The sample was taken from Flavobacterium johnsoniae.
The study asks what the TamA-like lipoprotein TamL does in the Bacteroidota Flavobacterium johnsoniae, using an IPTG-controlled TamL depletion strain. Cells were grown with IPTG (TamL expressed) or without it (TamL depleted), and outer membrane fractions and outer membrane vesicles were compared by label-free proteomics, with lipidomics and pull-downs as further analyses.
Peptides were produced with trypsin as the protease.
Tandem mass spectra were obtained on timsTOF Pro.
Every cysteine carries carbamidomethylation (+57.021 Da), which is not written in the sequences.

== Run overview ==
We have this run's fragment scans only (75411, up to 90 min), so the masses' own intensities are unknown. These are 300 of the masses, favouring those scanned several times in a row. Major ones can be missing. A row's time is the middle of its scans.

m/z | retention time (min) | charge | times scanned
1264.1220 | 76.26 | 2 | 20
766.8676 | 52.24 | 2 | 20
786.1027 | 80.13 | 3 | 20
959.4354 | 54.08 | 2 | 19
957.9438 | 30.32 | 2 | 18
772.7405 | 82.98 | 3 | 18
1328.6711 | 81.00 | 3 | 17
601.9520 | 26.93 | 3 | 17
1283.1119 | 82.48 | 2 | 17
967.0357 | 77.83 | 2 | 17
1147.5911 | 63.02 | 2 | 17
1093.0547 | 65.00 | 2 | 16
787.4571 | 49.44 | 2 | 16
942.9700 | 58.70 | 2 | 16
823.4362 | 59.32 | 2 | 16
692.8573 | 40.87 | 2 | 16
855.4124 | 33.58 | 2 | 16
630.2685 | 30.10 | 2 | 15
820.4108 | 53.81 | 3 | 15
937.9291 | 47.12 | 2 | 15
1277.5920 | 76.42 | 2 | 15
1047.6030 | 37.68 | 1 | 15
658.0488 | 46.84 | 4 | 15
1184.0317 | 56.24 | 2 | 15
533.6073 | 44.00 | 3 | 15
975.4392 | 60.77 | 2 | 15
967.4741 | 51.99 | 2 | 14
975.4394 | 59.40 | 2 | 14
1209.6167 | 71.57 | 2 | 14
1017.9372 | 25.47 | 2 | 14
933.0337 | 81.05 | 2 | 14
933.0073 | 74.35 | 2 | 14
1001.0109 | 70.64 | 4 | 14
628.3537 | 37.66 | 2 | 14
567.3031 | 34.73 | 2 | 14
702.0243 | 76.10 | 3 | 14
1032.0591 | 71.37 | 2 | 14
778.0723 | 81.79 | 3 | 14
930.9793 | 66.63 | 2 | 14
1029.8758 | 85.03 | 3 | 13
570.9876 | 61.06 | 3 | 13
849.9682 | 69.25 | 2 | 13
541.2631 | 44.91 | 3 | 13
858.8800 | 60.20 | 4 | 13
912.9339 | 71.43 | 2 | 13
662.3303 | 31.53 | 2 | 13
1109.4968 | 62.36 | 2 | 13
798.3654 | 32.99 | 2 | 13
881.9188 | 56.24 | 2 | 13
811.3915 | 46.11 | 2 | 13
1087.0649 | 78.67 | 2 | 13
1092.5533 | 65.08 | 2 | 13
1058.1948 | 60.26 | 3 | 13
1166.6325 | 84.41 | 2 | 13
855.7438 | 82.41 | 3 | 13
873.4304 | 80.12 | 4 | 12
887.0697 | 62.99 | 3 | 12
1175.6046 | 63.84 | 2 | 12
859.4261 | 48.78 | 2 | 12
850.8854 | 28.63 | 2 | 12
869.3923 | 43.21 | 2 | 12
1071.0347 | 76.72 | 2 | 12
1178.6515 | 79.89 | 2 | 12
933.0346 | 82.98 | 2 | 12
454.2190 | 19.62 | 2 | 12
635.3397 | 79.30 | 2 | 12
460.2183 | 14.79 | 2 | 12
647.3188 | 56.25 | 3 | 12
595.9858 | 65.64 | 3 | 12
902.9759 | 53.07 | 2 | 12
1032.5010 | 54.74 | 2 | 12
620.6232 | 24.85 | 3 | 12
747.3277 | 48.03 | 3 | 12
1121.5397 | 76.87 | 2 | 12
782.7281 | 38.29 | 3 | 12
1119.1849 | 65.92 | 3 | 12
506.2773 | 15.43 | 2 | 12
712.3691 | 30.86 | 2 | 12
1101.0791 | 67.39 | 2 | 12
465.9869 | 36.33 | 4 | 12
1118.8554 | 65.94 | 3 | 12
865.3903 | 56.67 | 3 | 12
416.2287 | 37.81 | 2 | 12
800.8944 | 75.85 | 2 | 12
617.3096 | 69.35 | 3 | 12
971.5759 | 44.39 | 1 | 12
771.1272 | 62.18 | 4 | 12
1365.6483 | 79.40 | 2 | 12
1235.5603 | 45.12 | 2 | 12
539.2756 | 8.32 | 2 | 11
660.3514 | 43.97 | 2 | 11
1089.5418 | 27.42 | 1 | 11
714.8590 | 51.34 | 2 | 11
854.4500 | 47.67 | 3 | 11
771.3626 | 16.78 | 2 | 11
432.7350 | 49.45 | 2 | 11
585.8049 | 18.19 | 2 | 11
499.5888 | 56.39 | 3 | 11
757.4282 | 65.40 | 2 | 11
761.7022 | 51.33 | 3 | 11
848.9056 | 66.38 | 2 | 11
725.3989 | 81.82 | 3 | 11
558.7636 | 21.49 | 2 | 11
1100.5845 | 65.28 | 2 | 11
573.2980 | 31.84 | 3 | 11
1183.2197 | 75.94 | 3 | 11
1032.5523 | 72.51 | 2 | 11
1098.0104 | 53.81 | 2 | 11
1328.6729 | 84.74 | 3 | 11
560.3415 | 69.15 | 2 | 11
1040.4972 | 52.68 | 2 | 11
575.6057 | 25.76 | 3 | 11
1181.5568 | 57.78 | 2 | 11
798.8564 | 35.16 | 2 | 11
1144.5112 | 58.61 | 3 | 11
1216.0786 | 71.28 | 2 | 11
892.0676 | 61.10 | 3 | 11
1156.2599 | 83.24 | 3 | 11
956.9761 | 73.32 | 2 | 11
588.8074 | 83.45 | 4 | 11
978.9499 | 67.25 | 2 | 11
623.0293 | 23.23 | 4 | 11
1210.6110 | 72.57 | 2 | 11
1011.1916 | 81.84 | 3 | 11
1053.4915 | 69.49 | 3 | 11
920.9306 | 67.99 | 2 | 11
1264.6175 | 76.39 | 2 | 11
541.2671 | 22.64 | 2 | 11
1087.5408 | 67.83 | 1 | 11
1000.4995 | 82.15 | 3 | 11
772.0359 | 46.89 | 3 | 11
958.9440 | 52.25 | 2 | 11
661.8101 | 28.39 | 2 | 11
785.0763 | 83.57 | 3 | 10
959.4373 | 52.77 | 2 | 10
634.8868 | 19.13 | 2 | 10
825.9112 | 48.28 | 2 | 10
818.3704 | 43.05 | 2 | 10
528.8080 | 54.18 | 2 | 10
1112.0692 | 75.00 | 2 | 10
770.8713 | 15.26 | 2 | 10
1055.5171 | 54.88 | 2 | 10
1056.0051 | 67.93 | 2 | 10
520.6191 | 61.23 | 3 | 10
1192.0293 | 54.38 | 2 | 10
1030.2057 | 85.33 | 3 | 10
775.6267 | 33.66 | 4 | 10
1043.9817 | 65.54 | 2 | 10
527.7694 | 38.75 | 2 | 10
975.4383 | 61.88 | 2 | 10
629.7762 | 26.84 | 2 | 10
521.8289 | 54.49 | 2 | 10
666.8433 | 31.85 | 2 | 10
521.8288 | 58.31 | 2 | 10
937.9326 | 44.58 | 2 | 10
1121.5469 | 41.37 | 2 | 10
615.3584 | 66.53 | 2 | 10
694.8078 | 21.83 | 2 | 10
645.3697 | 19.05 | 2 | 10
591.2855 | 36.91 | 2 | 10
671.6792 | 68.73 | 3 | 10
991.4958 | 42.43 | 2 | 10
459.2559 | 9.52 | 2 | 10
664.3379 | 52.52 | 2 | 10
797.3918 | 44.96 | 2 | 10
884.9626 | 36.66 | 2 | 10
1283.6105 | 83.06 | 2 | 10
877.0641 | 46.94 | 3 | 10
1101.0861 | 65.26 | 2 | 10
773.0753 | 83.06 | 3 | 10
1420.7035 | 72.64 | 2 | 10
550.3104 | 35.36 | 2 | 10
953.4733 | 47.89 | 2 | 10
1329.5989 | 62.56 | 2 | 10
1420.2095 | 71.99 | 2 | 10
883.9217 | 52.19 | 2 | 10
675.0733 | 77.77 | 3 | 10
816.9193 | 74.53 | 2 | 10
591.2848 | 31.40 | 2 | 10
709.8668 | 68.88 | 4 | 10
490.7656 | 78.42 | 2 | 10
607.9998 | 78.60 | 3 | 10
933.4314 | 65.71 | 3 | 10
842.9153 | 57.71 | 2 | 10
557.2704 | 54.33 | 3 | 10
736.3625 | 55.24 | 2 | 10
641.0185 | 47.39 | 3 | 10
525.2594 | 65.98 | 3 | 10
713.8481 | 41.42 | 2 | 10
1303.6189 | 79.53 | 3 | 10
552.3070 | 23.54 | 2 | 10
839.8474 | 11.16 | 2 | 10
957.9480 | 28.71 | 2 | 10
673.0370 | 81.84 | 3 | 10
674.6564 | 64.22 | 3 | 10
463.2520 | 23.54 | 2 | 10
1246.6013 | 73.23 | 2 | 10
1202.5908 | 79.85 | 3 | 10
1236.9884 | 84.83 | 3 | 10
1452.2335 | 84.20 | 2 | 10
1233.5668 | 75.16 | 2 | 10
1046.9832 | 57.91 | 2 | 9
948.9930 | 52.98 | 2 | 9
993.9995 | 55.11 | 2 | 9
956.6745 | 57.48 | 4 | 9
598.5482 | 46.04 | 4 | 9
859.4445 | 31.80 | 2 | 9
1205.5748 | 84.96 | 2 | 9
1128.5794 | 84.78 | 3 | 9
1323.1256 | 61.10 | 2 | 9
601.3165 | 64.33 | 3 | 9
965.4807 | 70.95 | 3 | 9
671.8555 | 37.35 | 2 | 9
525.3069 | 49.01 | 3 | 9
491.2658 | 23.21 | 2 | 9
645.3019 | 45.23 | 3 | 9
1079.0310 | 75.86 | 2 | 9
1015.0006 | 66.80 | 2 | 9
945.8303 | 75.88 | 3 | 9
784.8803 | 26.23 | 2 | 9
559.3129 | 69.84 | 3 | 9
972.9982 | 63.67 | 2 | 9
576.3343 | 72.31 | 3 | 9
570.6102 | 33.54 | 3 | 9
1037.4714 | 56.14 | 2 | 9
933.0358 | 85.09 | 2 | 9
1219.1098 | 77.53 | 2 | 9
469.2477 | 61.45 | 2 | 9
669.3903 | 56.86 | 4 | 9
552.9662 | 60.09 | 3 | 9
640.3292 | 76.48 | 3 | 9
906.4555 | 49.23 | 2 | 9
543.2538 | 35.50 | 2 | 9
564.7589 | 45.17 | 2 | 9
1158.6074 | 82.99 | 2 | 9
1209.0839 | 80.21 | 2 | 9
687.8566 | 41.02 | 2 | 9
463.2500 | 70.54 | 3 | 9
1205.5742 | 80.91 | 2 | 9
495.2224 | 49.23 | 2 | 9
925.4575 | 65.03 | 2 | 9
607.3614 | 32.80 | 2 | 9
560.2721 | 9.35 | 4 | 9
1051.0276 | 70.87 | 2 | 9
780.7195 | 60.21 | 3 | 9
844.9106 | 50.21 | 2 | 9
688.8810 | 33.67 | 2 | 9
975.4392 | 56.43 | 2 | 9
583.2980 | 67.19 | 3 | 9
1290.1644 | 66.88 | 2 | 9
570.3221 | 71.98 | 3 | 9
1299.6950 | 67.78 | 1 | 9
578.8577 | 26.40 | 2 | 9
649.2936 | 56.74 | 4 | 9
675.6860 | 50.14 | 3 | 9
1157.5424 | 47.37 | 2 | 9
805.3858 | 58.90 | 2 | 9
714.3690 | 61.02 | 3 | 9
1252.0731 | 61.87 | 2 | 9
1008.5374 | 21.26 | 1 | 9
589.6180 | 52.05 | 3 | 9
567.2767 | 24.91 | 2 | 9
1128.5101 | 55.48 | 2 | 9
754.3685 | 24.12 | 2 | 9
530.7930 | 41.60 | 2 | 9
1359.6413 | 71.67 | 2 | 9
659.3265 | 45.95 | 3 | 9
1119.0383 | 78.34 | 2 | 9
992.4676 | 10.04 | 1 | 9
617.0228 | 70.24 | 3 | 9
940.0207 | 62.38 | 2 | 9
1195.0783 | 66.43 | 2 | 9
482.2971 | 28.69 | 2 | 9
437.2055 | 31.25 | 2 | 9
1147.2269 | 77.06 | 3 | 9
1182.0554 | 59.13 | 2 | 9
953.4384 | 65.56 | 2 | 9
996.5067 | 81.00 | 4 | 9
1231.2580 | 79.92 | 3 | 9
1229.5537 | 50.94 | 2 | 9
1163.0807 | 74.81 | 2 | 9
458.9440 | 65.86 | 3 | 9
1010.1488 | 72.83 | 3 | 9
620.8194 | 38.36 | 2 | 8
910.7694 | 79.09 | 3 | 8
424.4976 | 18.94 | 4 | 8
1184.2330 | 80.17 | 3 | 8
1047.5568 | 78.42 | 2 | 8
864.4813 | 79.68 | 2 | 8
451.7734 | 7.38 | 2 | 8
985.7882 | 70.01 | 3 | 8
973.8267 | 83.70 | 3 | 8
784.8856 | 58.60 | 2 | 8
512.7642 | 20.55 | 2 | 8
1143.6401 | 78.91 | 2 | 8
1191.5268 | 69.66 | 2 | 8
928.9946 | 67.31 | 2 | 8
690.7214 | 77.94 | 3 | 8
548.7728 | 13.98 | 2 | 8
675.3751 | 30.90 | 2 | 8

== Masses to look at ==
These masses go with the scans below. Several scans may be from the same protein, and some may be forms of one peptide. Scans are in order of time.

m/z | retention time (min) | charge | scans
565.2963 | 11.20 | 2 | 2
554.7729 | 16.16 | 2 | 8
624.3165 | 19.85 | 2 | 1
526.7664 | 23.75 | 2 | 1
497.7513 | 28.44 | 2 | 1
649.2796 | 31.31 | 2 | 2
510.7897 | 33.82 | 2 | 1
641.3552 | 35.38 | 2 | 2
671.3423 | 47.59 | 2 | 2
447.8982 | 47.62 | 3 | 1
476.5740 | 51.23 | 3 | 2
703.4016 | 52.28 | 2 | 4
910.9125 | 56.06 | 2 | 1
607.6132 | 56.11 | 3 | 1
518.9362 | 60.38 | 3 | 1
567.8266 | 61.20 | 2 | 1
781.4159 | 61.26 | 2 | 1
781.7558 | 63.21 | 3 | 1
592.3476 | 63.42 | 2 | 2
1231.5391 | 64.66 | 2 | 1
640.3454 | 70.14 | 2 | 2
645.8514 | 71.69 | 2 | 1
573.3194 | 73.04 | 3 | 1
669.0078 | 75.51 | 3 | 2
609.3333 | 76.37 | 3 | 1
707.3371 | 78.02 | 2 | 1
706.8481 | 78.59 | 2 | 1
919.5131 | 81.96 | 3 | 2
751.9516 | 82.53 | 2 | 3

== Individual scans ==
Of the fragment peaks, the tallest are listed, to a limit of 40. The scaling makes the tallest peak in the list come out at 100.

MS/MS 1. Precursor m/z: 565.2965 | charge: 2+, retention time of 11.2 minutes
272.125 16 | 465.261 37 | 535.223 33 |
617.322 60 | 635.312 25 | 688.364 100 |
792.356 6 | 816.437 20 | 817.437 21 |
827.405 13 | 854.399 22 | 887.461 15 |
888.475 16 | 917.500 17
Proposed peptide: EIAQAQAAAEK (90%)
Ion assignments: {"y7": 688.364, "y6": 617.322, "y8 M+1": 817.437, "y8": 816.437, "int(AAE)": 272.125, "y9": 887.461}

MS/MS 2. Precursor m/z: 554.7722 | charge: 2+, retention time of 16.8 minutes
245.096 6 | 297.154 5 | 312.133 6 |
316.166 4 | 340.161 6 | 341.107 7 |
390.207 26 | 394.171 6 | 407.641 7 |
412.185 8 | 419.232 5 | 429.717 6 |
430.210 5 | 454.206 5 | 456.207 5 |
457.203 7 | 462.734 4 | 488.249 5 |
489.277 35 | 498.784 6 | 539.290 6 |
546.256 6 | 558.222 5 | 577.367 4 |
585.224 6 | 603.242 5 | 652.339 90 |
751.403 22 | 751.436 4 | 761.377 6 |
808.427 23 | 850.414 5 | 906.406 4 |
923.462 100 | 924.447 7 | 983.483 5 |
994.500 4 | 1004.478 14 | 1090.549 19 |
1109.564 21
Proposed peptide: no confident match

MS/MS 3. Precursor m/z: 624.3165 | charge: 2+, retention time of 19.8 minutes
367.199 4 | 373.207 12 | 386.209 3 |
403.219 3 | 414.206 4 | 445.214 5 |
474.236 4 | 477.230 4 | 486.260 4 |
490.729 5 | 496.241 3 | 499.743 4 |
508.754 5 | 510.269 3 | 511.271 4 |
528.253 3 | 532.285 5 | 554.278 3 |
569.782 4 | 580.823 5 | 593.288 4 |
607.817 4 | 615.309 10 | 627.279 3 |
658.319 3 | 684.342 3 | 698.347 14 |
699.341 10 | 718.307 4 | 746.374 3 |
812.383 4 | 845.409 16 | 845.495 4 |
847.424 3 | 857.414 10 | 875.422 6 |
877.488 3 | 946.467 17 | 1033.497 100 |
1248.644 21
Proposed peptide: TLSTFSTHPEK (99%)
Ion assignments: {"y9": 1033.497, "y8": 946.467, "y7": 845.409, "y6": 698.347, "y3": 373.207, "p-H2O^2": 615.309, "b8-H2O": 857.414, "b8": 875.422, "b5-H2O": 532.285, "y7-H2O^2": 414.206, "y4": 510.269, "b4": 403.219}

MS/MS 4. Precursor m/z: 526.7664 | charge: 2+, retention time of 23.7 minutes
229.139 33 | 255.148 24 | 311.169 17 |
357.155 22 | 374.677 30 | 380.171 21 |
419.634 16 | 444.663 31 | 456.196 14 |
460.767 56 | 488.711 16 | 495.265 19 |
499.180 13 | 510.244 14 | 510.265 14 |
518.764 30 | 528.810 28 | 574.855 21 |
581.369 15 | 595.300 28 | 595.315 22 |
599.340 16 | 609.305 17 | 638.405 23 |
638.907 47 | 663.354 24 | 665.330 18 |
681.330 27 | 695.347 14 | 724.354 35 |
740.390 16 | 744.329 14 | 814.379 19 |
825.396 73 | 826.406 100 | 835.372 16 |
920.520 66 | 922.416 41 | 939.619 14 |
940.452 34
Proposed peptide: LNTETEFAK (99%)
Ion assignments: {"y7": 825.396, "y8-NH3": 922.416, "y6": 724.354, "y5": 595.315, "b3-H2O": 311.169, "b7": 835.372}

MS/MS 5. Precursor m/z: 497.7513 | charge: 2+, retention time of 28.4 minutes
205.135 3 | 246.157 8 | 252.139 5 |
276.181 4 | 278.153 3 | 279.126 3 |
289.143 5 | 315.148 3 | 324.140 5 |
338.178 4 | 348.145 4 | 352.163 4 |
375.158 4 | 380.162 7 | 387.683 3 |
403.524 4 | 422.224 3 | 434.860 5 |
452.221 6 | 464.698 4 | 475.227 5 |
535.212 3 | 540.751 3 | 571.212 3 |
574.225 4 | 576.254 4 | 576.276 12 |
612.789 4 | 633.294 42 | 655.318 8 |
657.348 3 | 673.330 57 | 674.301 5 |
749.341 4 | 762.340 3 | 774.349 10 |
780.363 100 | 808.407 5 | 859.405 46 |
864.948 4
Proposed peptide: TLFGTNDAR (99%)
Ion assignments: {"y7": 780.363, "y6": 633.294, "y5": 576.276, "y2": 246.157, "y4": 475.227, "b7": 749.341}

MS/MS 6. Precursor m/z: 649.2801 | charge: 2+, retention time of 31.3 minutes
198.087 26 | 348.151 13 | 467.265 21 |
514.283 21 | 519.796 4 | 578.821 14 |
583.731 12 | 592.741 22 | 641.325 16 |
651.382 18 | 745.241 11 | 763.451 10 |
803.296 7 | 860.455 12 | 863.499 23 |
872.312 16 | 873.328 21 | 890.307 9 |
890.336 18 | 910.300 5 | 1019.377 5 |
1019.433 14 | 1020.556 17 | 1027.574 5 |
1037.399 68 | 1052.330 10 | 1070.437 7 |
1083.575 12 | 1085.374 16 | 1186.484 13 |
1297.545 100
Proposed peptide: IFFSCDDHEK (90%)
Ion assignments: {"p": 1297.545, "y8": 1037.399, "y9^2": 592.741, "y7": 890.336, "y7-H2O": 872.312, "y9-H2O^2": 583.731, "y6": 803.296, "y8-H2O": 1019.377}

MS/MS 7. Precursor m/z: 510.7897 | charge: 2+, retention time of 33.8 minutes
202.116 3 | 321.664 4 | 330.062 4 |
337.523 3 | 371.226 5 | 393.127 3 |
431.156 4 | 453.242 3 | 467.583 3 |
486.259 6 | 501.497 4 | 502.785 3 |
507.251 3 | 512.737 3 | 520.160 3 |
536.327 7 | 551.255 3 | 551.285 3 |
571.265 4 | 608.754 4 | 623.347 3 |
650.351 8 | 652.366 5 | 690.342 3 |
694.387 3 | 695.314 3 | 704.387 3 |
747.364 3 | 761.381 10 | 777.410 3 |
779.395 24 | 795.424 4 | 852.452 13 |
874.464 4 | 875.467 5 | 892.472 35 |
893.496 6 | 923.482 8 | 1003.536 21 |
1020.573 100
Proposed peptide: KLEDFGAIK (99%)
Ion assignments: {"p": 1020.573, "y8": 892.472, "y7": 779.395, "b7": 761.381, "y6": 650.351, "b4": 486.259, "y8-NH3": 875.467, "b3": 371.226, "b8": 874.464, "b6": 690.342}

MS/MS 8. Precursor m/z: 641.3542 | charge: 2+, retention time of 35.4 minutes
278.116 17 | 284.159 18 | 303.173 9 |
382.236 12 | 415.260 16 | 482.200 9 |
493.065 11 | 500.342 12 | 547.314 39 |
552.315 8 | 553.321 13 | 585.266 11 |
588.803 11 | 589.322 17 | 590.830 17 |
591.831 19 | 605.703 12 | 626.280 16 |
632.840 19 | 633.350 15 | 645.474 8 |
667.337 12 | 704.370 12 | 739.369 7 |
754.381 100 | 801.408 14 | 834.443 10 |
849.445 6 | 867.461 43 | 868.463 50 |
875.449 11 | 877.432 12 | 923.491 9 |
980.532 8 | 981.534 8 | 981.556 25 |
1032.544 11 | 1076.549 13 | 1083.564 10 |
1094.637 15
Proposed peptide: TSLILSDYNKK (99%)
Ion assignments: {"y6": 754.381, "y7": 867.461, "y9^2": 547.314, "p-NH3^2": 632.840, "b3-H2O": 284.159, "y10^2": 590.830, "int(YN)": 278.116, "b4": 415.260, "y5": 667.337, "b8-H2O": 875.449, "y8 M+1": 981.534, "y4": 552.315, "y8": 980.532, "y7-H2O": 849.445}

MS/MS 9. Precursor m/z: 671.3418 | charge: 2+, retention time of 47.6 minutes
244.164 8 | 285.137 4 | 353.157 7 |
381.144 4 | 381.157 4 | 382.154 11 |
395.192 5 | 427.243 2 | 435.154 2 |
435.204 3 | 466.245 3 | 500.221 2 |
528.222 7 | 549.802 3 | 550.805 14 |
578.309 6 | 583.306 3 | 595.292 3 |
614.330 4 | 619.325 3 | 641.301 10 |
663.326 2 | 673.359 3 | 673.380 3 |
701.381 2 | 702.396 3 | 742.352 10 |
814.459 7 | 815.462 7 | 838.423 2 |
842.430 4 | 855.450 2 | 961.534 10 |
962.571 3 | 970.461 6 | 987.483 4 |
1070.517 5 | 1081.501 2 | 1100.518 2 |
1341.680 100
Proposed peptide: DAGHFLTIDQPK (99%)
Ion assignments: {"p": 1341.680, "b6": 641.301, "b7": 742.352, "y8": 961.534, "y2": 244.164, "a4": 353.157, "b5": 528.222, "y7": 814.459, "y10^2": 578.309, "b9": 970.461, "b4": 381.157, "y9^2": 549.802, "y5-NH3": 583.306, "a5": 500.221, "b10-NH3": 1081.501, "y6": 701.381, "b8": 855.450}

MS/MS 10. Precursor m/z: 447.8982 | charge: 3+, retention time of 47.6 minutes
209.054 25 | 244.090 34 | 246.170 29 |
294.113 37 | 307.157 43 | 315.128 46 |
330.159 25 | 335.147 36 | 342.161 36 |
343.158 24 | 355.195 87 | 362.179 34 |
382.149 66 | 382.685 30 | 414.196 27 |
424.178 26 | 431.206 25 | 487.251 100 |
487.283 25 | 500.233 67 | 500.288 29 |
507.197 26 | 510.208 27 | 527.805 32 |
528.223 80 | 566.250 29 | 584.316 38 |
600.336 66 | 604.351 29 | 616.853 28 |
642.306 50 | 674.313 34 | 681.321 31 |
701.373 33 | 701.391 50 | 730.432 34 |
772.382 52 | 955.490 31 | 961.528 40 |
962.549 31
The same neutral mass as scan 9, in a different charge state and at about the same time. Recurring here: that scan's b5, y6 and y8.
Proposed peptide: DAGHFLTIDQPK (99%)
Ion assignments: {"y4": 487.251, "y3-NH3": 355.195, "b5": 528.223, "y5": 600.336, "y6": 701.391, "y8": 961.528, "b3": 244.090, "b5-H2O": 510.208}

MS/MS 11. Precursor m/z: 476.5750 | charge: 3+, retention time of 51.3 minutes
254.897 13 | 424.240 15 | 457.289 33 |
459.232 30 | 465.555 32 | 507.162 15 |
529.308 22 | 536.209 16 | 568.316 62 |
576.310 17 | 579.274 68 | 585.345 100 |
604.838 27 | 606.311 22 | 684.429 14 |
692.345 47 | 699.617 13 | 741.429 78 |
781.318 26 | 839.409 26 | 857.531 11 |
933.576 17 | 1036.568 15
Proposed peptide: NYDFFGVQKPGR (90%)
Ion assignments: {"y5": 585.345, "y7": 741.429, "y5-NH3": 568.316, "y4": 457.289}

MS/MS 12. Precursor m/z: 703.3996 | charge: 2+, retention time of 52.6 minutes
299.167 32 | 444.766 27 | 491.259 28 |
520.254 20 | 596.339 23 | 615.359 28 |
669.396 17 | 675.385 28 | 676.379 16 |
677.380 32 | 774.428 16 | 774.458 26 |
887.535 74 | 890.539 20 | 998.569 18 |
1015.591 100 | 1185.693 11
Proposed peptide: GYGLQLVTGVKDR (90%)
Ion assignments: {"y9": 1015.591, "y8": 887.535, "y6": 675.385, "y7": 774.458, "y9-NH3": 998.569, "y11": 1185.693}

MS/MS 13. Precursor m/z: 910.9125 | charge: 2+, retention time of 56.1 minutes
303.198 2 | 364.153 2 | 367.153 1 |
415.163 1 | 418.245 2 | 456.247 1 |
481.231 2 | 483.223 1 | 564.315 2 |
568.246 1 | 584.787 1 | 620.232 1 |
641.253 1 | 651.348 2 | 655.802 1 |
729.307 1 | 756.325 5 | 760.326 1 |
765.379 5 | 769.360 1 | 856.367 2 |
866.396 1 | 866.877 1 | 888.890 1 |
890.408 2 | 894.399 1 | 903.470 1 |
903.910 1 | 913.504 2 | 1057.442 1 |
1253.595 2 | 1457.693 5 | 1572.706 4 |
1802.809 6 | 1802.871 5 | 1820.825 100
Proposed peptide: TFDFGSTYHNSFNGVK (99%)
Ion assignments: {"p": 1820.825, "b7": 756.325, "y7": 765.379, "y13": 1457.693, "y14": 1572.706, "y3": 303.198, "b3": 364.153, "y11": 1253.595, "y5": 564.315, "y6": 651.348, "y12^2": 655.802, "b5": 568.246}

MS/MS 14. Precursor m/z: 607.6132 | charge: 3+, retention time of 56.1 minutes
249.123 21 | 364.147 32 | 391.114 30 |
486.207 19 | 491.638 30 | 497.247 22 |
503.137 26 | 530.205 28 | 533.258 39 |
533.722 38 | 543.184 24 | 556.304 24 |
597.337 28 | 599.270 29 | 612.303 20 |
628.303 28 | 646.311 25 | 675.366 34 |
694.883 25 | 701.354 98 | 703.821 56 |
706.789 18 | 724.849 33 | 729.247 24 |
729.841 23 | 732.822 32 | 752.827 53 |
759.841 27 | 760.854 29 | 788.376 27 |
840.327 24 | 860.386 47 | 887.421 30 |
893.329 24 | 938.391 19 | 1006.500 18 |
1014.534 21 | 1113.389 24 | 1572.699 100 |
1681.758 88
Proposed peptide: TFDFGSTYHNSFNGVK (90%)
Ion assignments: {"y14": 1572.699, "y15^2": 860.386, "y9^2": 533.258, "b3": 364.147, "b2": 249.123}

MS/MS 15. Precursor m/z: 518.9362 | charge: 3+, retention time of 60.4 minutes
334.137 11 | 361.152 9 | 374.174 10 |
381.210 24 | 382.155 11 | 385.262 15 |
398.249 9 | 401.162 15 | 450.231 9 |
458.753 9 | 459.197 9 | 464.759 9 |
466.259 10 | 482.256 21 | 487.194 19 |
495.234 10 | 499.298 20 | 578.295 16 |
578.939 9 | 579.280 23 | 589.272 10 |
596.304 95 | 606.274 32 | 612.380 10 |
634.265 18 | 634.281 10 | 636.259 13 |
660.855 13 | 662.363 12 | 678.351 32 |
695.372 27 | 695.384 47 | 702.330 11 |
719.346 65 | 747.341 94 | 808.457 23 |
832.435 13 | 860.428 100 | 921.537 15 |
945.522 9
Proposed peptide: AYDHFLLVNTYAK (99%)
Ion assignments: {"b7": 860.428, "y5": 596.304, "b6": 747.341, "a6": 719.346, "y6-NH3": 678.351, "y6": 695.372, "y3": 381.210, "y5-NH3": 579.280, "y7": 808.457, "y4": 482.256, "b4": 487.194, "b5": 634.265, "y5-H2O": 578.295, "y8": 921.537, "y11^2": 660.855, "b6^2": 374.174, "a4": 459.197}
Probable co-eluting peptide: IQRPSYSLLNPLR/3 at m/z 519.64, with b3 398.249, y4 499.298, y5 612.380, b7 832.435

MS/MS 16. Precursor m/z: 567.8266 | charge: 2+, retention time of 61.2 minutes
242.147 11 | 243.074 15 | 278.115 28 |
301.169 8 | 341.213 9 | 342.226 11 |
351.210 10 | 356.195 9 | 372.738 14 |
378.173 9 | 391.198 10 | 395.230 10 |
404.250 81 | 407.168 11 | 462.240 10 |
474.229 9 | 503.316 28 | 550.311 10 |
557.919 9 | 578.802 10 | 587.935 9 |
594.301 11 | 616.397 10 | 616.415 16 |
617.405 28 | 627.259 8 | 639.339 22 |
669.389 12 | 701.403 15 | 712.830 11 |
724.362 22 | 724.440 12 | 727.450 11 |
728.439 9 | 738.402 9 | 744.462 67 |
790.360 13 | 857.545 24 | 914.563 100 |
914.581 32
Compared with scan 12, this peptide measures about 271.15 Da lighter. Shifted by that mass: that scan's y6 to 404.250 (y4 here), y7 to 503.316 (y5 here), y8 to 616.397 (y6 here), y9 to 744.462 (y7 here), y11 to 914.563 (y9 here).
Proposed peptide: GYGLQLVTGVK (99%)
Ion assignments: {"y9": 914.563, "y4": 404.250, "y7": 744.462, "y5": 503.316, "b3": 278.115, "y8": 857.545, "y7^2": 372.738, "y6": 616.397, "b4": 391.198}

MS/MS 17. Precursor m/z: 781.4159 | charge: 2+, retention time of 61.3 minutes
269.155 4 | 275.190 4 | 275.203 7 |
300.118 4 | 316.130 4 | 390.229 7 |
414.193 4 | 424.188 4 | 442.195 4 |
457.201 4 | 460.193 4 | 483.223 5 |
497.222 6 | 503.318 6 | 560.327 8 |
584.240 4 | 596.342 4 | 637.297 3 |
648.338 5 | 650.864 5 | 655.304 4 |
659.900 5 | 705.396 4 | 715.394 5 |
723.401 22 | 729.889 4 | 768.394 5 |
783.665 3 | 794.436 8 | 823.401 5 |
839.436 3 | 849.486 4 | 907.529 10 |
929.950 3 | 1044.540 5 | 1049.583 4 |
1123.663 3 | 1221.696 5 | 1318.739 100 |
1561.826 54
Proposed peptide: NEPTAAALAYGLDKK (99%)
Ion assignments: {"y13": 1318.739, "p": 1561.826, "y6": 723.401, "y8": 907.529, "y7": 794.436, "y3": 390.229, "y2": 275.203, "y4": 503.318, "b8": 768.394, "y13-H2O^2": 650.864, "y12": 1221.696, "y14-H2O^2": 715.394, "y10": 1049.583, "b4-H2O": 424.188, "b4": 442.195, "b7": 655.304, "y6-H2O": 705.396, "b7-H2O": 637.297, "b9": 839.436}

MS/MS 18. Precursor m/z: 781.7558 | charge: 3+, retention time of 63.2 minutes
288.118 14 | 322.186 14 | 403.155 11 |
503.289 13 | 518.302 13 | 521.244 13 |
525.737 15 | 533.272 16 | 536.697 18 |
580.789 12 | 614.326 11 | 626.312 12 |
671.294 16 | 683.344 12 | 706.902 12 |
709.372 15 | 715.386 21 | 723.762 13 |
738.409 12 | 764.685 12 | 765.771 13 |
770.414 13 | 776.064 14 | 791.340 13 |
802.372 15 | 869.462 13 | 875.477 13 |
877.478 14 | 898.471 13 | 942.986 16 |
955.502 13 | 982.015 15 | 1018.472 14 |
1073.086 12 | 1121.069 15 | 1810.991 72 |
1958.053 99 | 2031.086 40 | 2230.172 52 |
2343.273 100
Proposed peptide: ISNAFGDLLPEDKVNKVNEIK (90%)
Ion assignments: {"y17": 1958.053, "y16": 1810.991, "y20": 2230.172, "b5": 533.272, "y15^2": 877.478, "y4": 503.289, "y12^2": 706.902}

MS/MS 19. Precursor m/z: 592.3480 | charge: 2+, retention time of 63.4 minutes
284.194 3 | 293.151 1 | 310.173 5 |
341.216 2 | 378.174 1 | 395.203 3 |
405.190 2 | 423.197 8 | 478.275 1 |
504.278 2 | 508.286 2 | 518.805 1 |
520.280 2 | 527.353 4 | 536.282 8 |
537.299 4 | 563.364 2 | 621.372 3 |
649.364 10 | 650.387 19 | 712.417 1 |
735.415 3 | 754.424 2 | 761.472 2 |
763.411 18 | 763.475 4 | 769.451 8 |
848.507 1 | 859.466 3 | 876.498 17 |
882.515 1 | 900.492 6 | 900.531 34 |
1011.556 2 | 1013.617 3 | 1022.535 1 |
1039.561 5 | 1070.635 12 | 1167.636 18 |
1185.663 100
Proposed peptide: GLIMGNAPAVLK (90%)
Ion assignments: {"y8": 769.451, "y9": 900.492, "y5": 527.353, "b3": 284.194}

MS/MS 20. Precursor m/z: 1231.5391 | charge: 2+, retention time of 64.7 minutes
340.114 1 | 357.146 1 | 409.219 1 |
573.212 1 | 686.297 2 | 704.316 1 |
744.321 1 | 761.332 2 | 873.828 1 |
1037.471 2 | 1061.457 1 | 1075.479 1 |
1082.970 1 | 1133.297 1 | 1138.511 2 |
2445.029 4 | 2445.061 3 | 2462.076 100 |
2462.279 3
Proposed peptide: GEISESTGPSDTYTWNNDVFSR (60%)
Ion assignments: {"p": 2462.076, "b7-H2O": 686.297, "y8": 1037.471, "y9": 1138.511, "b8": 761.332, "y3": 409.219, "b7": 704.316}

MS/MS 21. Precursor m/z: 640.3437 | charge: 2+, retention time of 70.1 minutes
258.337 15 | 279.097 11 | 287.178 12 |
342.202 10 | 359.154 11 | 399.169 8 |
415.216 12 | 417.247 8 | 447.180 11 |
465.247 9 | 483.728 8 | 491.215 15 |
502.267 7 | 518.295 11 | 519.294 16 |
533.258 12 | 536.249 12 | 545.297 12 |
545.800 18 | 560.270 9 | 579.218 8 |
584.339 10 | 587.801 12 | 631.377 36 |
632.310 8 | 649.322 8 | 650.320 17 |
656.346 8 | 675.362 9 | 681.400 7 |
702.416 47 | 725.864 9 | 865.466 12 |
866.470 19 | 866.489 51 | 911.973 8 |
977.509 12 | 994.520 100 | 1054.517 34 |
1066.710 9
Proposed peptide: TAIEYALTELR (90%)
Ion assignments: {"y8": 994.520, "y6": 702.416, "y5": 631.377, "y9-NH3^2": 545.800, "b4": 415.216, "y9-H2O^2": 545.297, "y7": 865.466, "y8-NH3": 977.509, "y4": 518.295, "b5-H2O": 560.270, "y3": 417.247, "b6": 649.322}

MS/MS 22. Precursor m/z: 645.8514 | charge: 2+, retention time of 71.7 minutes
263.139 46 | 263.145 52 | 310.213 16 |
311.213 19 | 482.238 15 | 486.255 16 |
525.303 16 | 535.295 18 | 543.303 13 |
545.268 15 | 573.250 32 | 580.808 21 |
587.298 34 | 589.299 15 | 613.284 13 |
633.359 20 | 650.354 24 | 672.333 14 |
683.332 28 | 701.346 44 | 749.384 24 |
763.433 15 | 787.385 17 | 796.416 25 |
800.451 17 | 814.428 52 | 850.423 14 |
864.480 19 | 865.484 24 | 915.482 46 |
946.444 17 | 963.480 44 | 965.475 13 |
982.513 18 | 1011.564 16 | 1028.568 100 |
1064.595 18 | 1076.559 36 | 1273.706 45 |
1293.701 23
Proposed peptide: LTLNTDEKLPF (99%)
Ion assignments: {"b9": 1028.568, "y2": 263.139, "b8": 915.482, "y8": 963.480, "y9": 1076.559, "y5": 633.359, "b7": 787.385, "y8-NH3": 946.444, "b3-H2O": 310.213, "int(DEKL)": 486.255, "b5-H2O": 525.303, "y8^2": 482.238, "y10^2": 589.299, "b5": 543.303}
Probable co-eluting peptide: INTVTLGFDLAK/2 at m/z 646.36, with y6 650.354, y7 763.433, y8 864.480, y10 1064.595

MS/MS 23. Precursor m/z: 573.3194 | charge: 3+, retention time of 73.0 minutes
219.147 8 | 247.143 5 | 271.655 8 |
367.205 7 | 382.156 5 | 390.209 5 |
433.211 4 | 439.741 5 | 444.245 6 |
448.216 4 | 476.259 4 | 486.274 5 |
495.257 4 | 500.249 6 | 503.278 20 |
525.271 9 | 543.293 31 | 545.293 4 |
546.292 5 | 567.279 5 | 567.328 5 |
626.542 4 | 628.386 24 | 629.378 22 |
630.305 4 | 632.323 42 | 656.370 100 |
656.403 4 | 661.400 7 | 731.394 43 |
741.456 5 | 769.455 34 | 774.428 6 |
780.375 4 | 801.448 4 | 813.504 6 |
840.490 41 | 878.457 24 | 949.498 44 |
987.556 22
Proposed peptide: RTTPSIIAFVEGGEIK (90%)
Ion assignments: {"b6": 656.370, "y9": 949.498, "y7": 731.394, "y6": 632.323, "b8": 840.490, "b7": 769.455, "b5": 543.293, "y8": 878.457, "b9": 987.556, "y5": 503.278, "b5-H2O": 525.271, "int(FV-CO)": 219.147, "a7": 741.456, "y8^2": 439.741, "p-H2O^3": 567.328, "int(FV)": 247.143, "int(FVEG)": 433.211}

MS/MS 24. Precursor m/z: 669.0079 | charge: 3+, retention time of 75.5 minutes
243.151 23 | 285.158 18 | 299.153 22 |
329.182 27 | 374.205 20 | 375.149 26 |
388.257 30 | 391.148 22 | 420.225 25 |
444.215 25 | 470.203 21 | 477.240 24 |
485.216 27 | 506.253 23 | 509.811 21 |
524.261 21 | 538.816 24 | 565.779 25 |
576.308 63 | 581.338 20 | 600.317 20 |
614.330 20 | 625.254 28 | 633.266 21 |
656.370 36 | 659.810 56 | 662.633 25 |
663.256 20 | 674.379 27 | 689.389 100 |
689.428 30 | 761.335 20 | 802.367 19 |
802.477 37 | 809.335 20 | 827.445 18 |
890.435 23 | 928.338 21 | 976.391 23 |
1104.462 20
Proposed peptide: DAGLSTSDIDEVILVGGSTR (90%)
Ion assignments: {"y7": 689.389, "y6": 576.308, "y8": 802.477, "int(AGLS)": 329.182, "b5": 444.215, "y4": 420.225, "y5": 477.240, "b11": 1104.462}

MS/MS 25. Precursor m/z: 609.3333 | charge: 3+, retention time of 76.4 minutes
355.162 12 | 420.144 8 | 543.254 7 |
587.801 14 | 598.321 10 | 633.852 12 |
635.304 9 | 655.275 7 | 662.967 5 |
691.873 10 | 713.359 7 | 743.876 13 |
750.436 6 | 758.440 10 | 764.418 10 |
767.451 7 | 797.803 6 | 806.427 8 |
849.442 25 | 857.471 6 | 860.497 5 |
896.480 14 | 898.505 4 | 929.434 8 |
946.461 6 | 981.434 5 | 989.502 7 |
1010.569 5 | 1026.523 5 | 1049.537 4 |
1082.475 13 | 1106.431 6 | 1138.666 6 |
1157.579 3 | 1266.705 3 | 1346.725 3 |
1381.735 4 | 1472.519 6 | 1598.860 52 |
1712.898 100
Proposed peptide: INAFNEKLENLFFVK (90%)
Ion assignments: {"y14": 1712.898, "y13": 1598.860, "y7": 896.480, "y10^2": 633.852, "y12^2": 764.418, "b5-NH3": 543.254, "y6": 767.451, "y10": 1266.705}

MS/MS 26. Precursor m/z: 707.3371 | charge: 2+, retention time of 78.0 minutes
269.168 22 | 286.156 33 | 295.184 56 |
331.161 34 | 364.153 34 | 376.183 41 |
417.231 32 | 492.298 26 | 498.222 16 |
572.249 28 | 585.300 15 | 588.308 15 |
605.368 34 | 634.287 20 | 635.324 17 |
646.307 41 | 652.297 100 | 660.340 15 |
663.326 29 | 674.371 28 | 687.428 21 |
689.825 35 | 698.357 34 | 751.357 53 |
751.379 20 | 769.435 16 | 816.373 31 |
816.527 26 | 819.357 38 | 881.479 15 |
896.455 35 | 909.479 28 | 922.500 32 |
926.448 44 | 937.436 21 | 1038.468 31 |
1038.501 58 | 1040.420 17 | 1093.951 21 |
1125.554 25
Proposed peptide: DLFTWVN(+0.98)GADFK (50%)
Ion assignments: {"y6": 652.297, "y9": 1038.501, "y7": 751.357, "b3": 376.183, "b5": 663.326, "y8": 937.436, "y6-H2O": 634.287}

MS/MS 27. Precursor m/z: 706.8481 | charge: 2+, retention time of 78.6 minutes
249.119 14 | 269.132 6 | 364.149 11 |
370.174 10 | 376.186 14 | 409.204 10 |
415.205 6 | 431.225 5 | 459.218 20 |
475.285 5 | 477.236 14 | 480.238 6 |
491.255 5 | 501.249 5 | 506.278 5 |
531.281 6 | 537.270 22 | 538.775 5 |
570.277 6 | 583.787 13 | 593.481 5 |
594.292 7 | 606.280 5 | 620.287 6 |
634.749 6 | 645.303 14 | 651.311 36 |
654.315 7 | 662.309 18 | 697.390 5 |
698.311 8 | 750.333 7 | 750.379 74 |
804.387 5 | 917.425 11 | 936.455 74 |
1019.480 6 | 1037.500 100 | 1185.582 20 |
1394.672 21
Proposed peptide: DLFTWVNGADFK (99%)
Ion assignments: {"y9": 1037.500, "y8": 936.455, "y7": 750.379, "y6": 651.311, "y5": 537.270, "b4-H2O": 459.218, "b3": 376.186, "b5-H2O": 645.303, "b4": 477.236, "y10-H2O^2": 583.787, "y3": 409.204, "y4": 480.238, "y9-H2O": 1019.480, "int(TWVN)": 501.249}

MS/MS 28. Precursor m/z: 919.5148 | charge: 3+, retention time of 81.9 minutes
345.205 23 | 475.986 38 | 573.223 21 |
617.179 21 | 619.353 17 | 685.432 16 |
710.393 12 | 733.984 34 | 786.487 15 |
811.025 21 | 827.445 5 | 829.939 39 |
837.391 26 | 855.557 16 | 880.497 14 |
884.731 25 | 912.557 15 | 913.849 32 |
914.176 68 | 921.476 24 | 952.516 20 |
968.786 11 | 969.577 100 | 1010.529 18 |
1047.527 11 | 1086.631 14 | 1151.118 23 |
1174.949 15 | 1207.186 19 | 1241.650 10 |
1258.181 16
Proposed peptide: VEVYKGVVPIEFGADALGGAVNLITPK (60%)
Ion assignments: {"y10": 969.577, "p-NH3^3 M+1": 914.176, "p-NH3^3": 913.849, "b5": 619.353, "y6": 685.432, "y9": 912.557}

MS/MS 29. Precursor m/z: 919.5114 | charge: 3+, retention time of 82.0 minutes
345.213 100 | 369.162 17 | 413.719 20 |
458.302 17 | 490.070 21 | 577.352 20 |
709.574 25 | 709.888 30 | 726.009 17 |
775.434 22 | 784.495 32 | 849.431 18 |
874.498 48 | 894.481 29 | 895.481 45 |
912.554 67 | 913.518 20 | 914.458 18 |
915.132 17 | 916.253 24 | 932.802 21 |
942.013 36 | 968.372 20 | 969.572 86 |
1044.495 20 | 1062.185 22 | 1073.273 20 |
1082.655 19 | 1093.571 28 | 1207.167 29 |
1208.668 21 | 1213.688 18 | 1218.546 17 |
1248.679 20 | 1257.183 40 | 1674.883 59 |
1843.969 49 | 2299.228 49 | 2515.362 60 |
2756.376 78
Proposed peptide: VEVYKGVVPIEFGADALGGAVNLITPK (90%)
Ion assignments: {"y3": 345.213, "y10": 969.572, "y9": 912.554, "b16": 1674.883, "b23": 2299.228, "b8": 874.498, "b25^2": 1257.183, "y19^2": 942.013, "y7": 784.495, "b17^2": 894.481, "b22^2": 1093.571, "b7": 775.434, "b25-NH3^2": 1248.679, "y12^2": 577.352, "p-H2O^3": 913.518, "y11": 1082.655, "b11": 1213.688, "y4": 458.302}

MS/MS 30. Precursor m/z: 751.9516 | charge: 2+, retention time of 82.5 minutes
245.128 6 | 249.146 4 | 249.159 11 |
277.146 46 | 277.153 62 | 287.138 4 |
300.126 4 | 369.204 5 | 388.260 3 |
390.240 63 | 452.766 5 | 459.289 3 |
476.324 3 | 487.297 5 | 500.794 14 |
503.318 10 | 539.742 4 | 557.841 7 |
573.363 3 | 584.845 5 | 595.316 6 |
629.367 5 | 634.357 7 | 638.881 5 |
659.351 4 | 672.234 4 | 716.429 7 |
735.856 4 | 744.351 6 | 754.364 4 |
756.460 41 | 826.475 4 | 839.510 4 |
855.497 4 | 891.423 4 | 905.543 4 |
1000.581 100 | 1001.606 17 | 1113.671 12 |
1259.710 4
Proposed peptide: LYIIPFPLSALQK (99%)
Ion assignments: {"y9": 1000.581, "b3": 390.240, "b2": 277.153, "y7": 756.460, "y9^2": 500.794, "y10": 1113.671, "a2": 249.159, "b4": 503.318, "int(PF)": 245.128, "b7-H2O": 826.475, "y3": 388.260, "y4": 459.289}

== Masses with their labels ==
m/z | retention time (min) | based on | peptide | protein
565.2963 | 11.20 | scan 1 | EIAQAQAAAEK | RagB/SusD domain protein (A5FDB1)
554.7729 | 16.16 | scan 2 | unknown | -
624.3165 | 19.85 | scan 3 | TLSTFSTHPEK | Peptidase family S33 (A5FHX2)
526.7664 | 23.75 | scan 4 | LNTETEFAK | RagB/SusD domain protein (A5FDB1)
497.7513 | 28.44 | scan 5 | TLFGTNDAR | RagB/SusD domain protein (A5FDB1)
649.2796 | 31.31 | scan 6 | IFFSCDDHEK | Cof-like hydrolase (A0A1M5VXY7)
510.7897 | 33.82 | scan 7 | KLEDFGAIK | Cof-like hydrolase (A0A1M5VXY7)
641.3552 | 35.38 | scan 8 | TSLILSDYNKK | TonB-dependent receptor, plug (A5FF33)
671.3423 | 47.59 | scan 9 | DAGHFLTIDQPK | Peptidase family S33 (A5FHX2)
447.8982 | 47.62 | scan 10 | DAGHFLTIDQPK | Peptidase family S33 (A5FHX2)
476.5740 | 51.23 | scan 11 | NYDFFGVQKPGR | TonB-dependent receptor, plug (A5FF33)
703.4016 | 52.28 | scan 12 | GYGLQLVTGVKDR | TonB-dependent receptor, plug (A5FF33)
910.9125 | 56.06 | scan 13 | TFDFGSTYHNSFNGVK | TonB-dependent receptor, plug (A5FF33)
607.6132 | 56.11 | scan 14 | TFDFGSTYHNSFNGVK | TonB-dependent receptor, plug (A5FF33)
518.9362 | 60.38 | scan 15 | AYDHFLLVNTYAK | RagB/SusD domain protein (A5FDB1)
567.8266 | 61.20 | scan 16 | GYGLQLVTGVK | TonB-dependent receptor, plug (A5FF33)
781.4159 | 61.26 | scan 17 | NEPTAAALAYGLDKK | dnaK
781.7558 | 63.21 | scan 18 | ISNAFGDLLPEDKVNKVNEIK | P-type Zn(2+) transporter (A0A1M5MP94)
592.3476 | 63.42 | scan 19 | GLIMGNAPAVLK | Cof-like hydrolase (A0A1M5VXY7)
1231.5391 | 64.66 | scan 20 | GEISESTGPSDTYTWNNDVFSR (uncertain) | TonB-dependent receptor, plug (A5FF33), if the peptide is right
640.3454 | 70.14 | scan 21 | TAIEYALTELR | dnaK
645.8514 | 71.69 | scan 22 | LTLNTDEKLPF | RagB/SusD domain protein (A5FDB1)
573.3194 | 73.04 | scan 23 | RTTPSIIAFVEGGEIK | dnaK
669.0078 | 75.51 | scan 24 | DAGLSTSDIDEVILVGGSTR | dnaK
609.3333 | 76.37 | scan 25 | INAFNEKLENLFFVK | TonB-dependent receptor, plug (A5FF33)
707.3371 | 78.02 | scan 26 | DLFTWVN(+0.98)GADFK (only a guess) | TonB-dependent receptor, plug (A5FF33), if the peptide is right
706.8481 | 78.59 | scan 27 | DLFTWVNGADFK | TonB-dependent receptor, plug (A5FF33)
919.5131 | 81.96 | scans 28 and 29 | VEVYKGVVPIEFGADALGGAVNLITPK | TonB-dependent receptor, plug (A5FF33)
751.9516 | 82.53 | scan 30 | LYIIPFPLSALQK | RagB/SusD domain protein (A5FDB1)

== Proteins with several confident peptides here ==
- Scans 1, 4, 5, 15, 22 and 30: 6 peptides of RagB/SusD domain protein (Fjoh_3801, A5FDB1). These scans cover residues 138-150, 226-236, 295-303, 414-422, 448-460 and 464-474 of its 474 residues.
- Scans 3, 9 and 10: 2 peptides of Peptidase family S33 (Fjoh_2171, A5FHX2). These scans cover residues 207-217 and 290-301 of its 312 residues.
- Scans 6, 7 and 19: 3 peptides of Cof-like hydrolase (SAMN05444388_12112, A0A1M5VXY7). These scans cover residues 147-165 and 237-248 of its 281 residues.
- Scans 8, 11, 12, 13, 14, 16, 25, 27 and 29: 8 peptides of TonB-dependent receptor, plug (Fjoh_3179, A5FF33). These scans cover residues 207-233, 254-264, 309-321, 477-503, 737-752 and 767-778 of its 788 residues. Scans 20, 26 and 28 may belong here too.
- Scans 17, 21, 23 and 24: 4 peptides of Chaperone protein DnaK (dnaK, A5FGL1). These scans cover residues 34-49, 168-182, 320-339 and 557-567 of its 627 residues.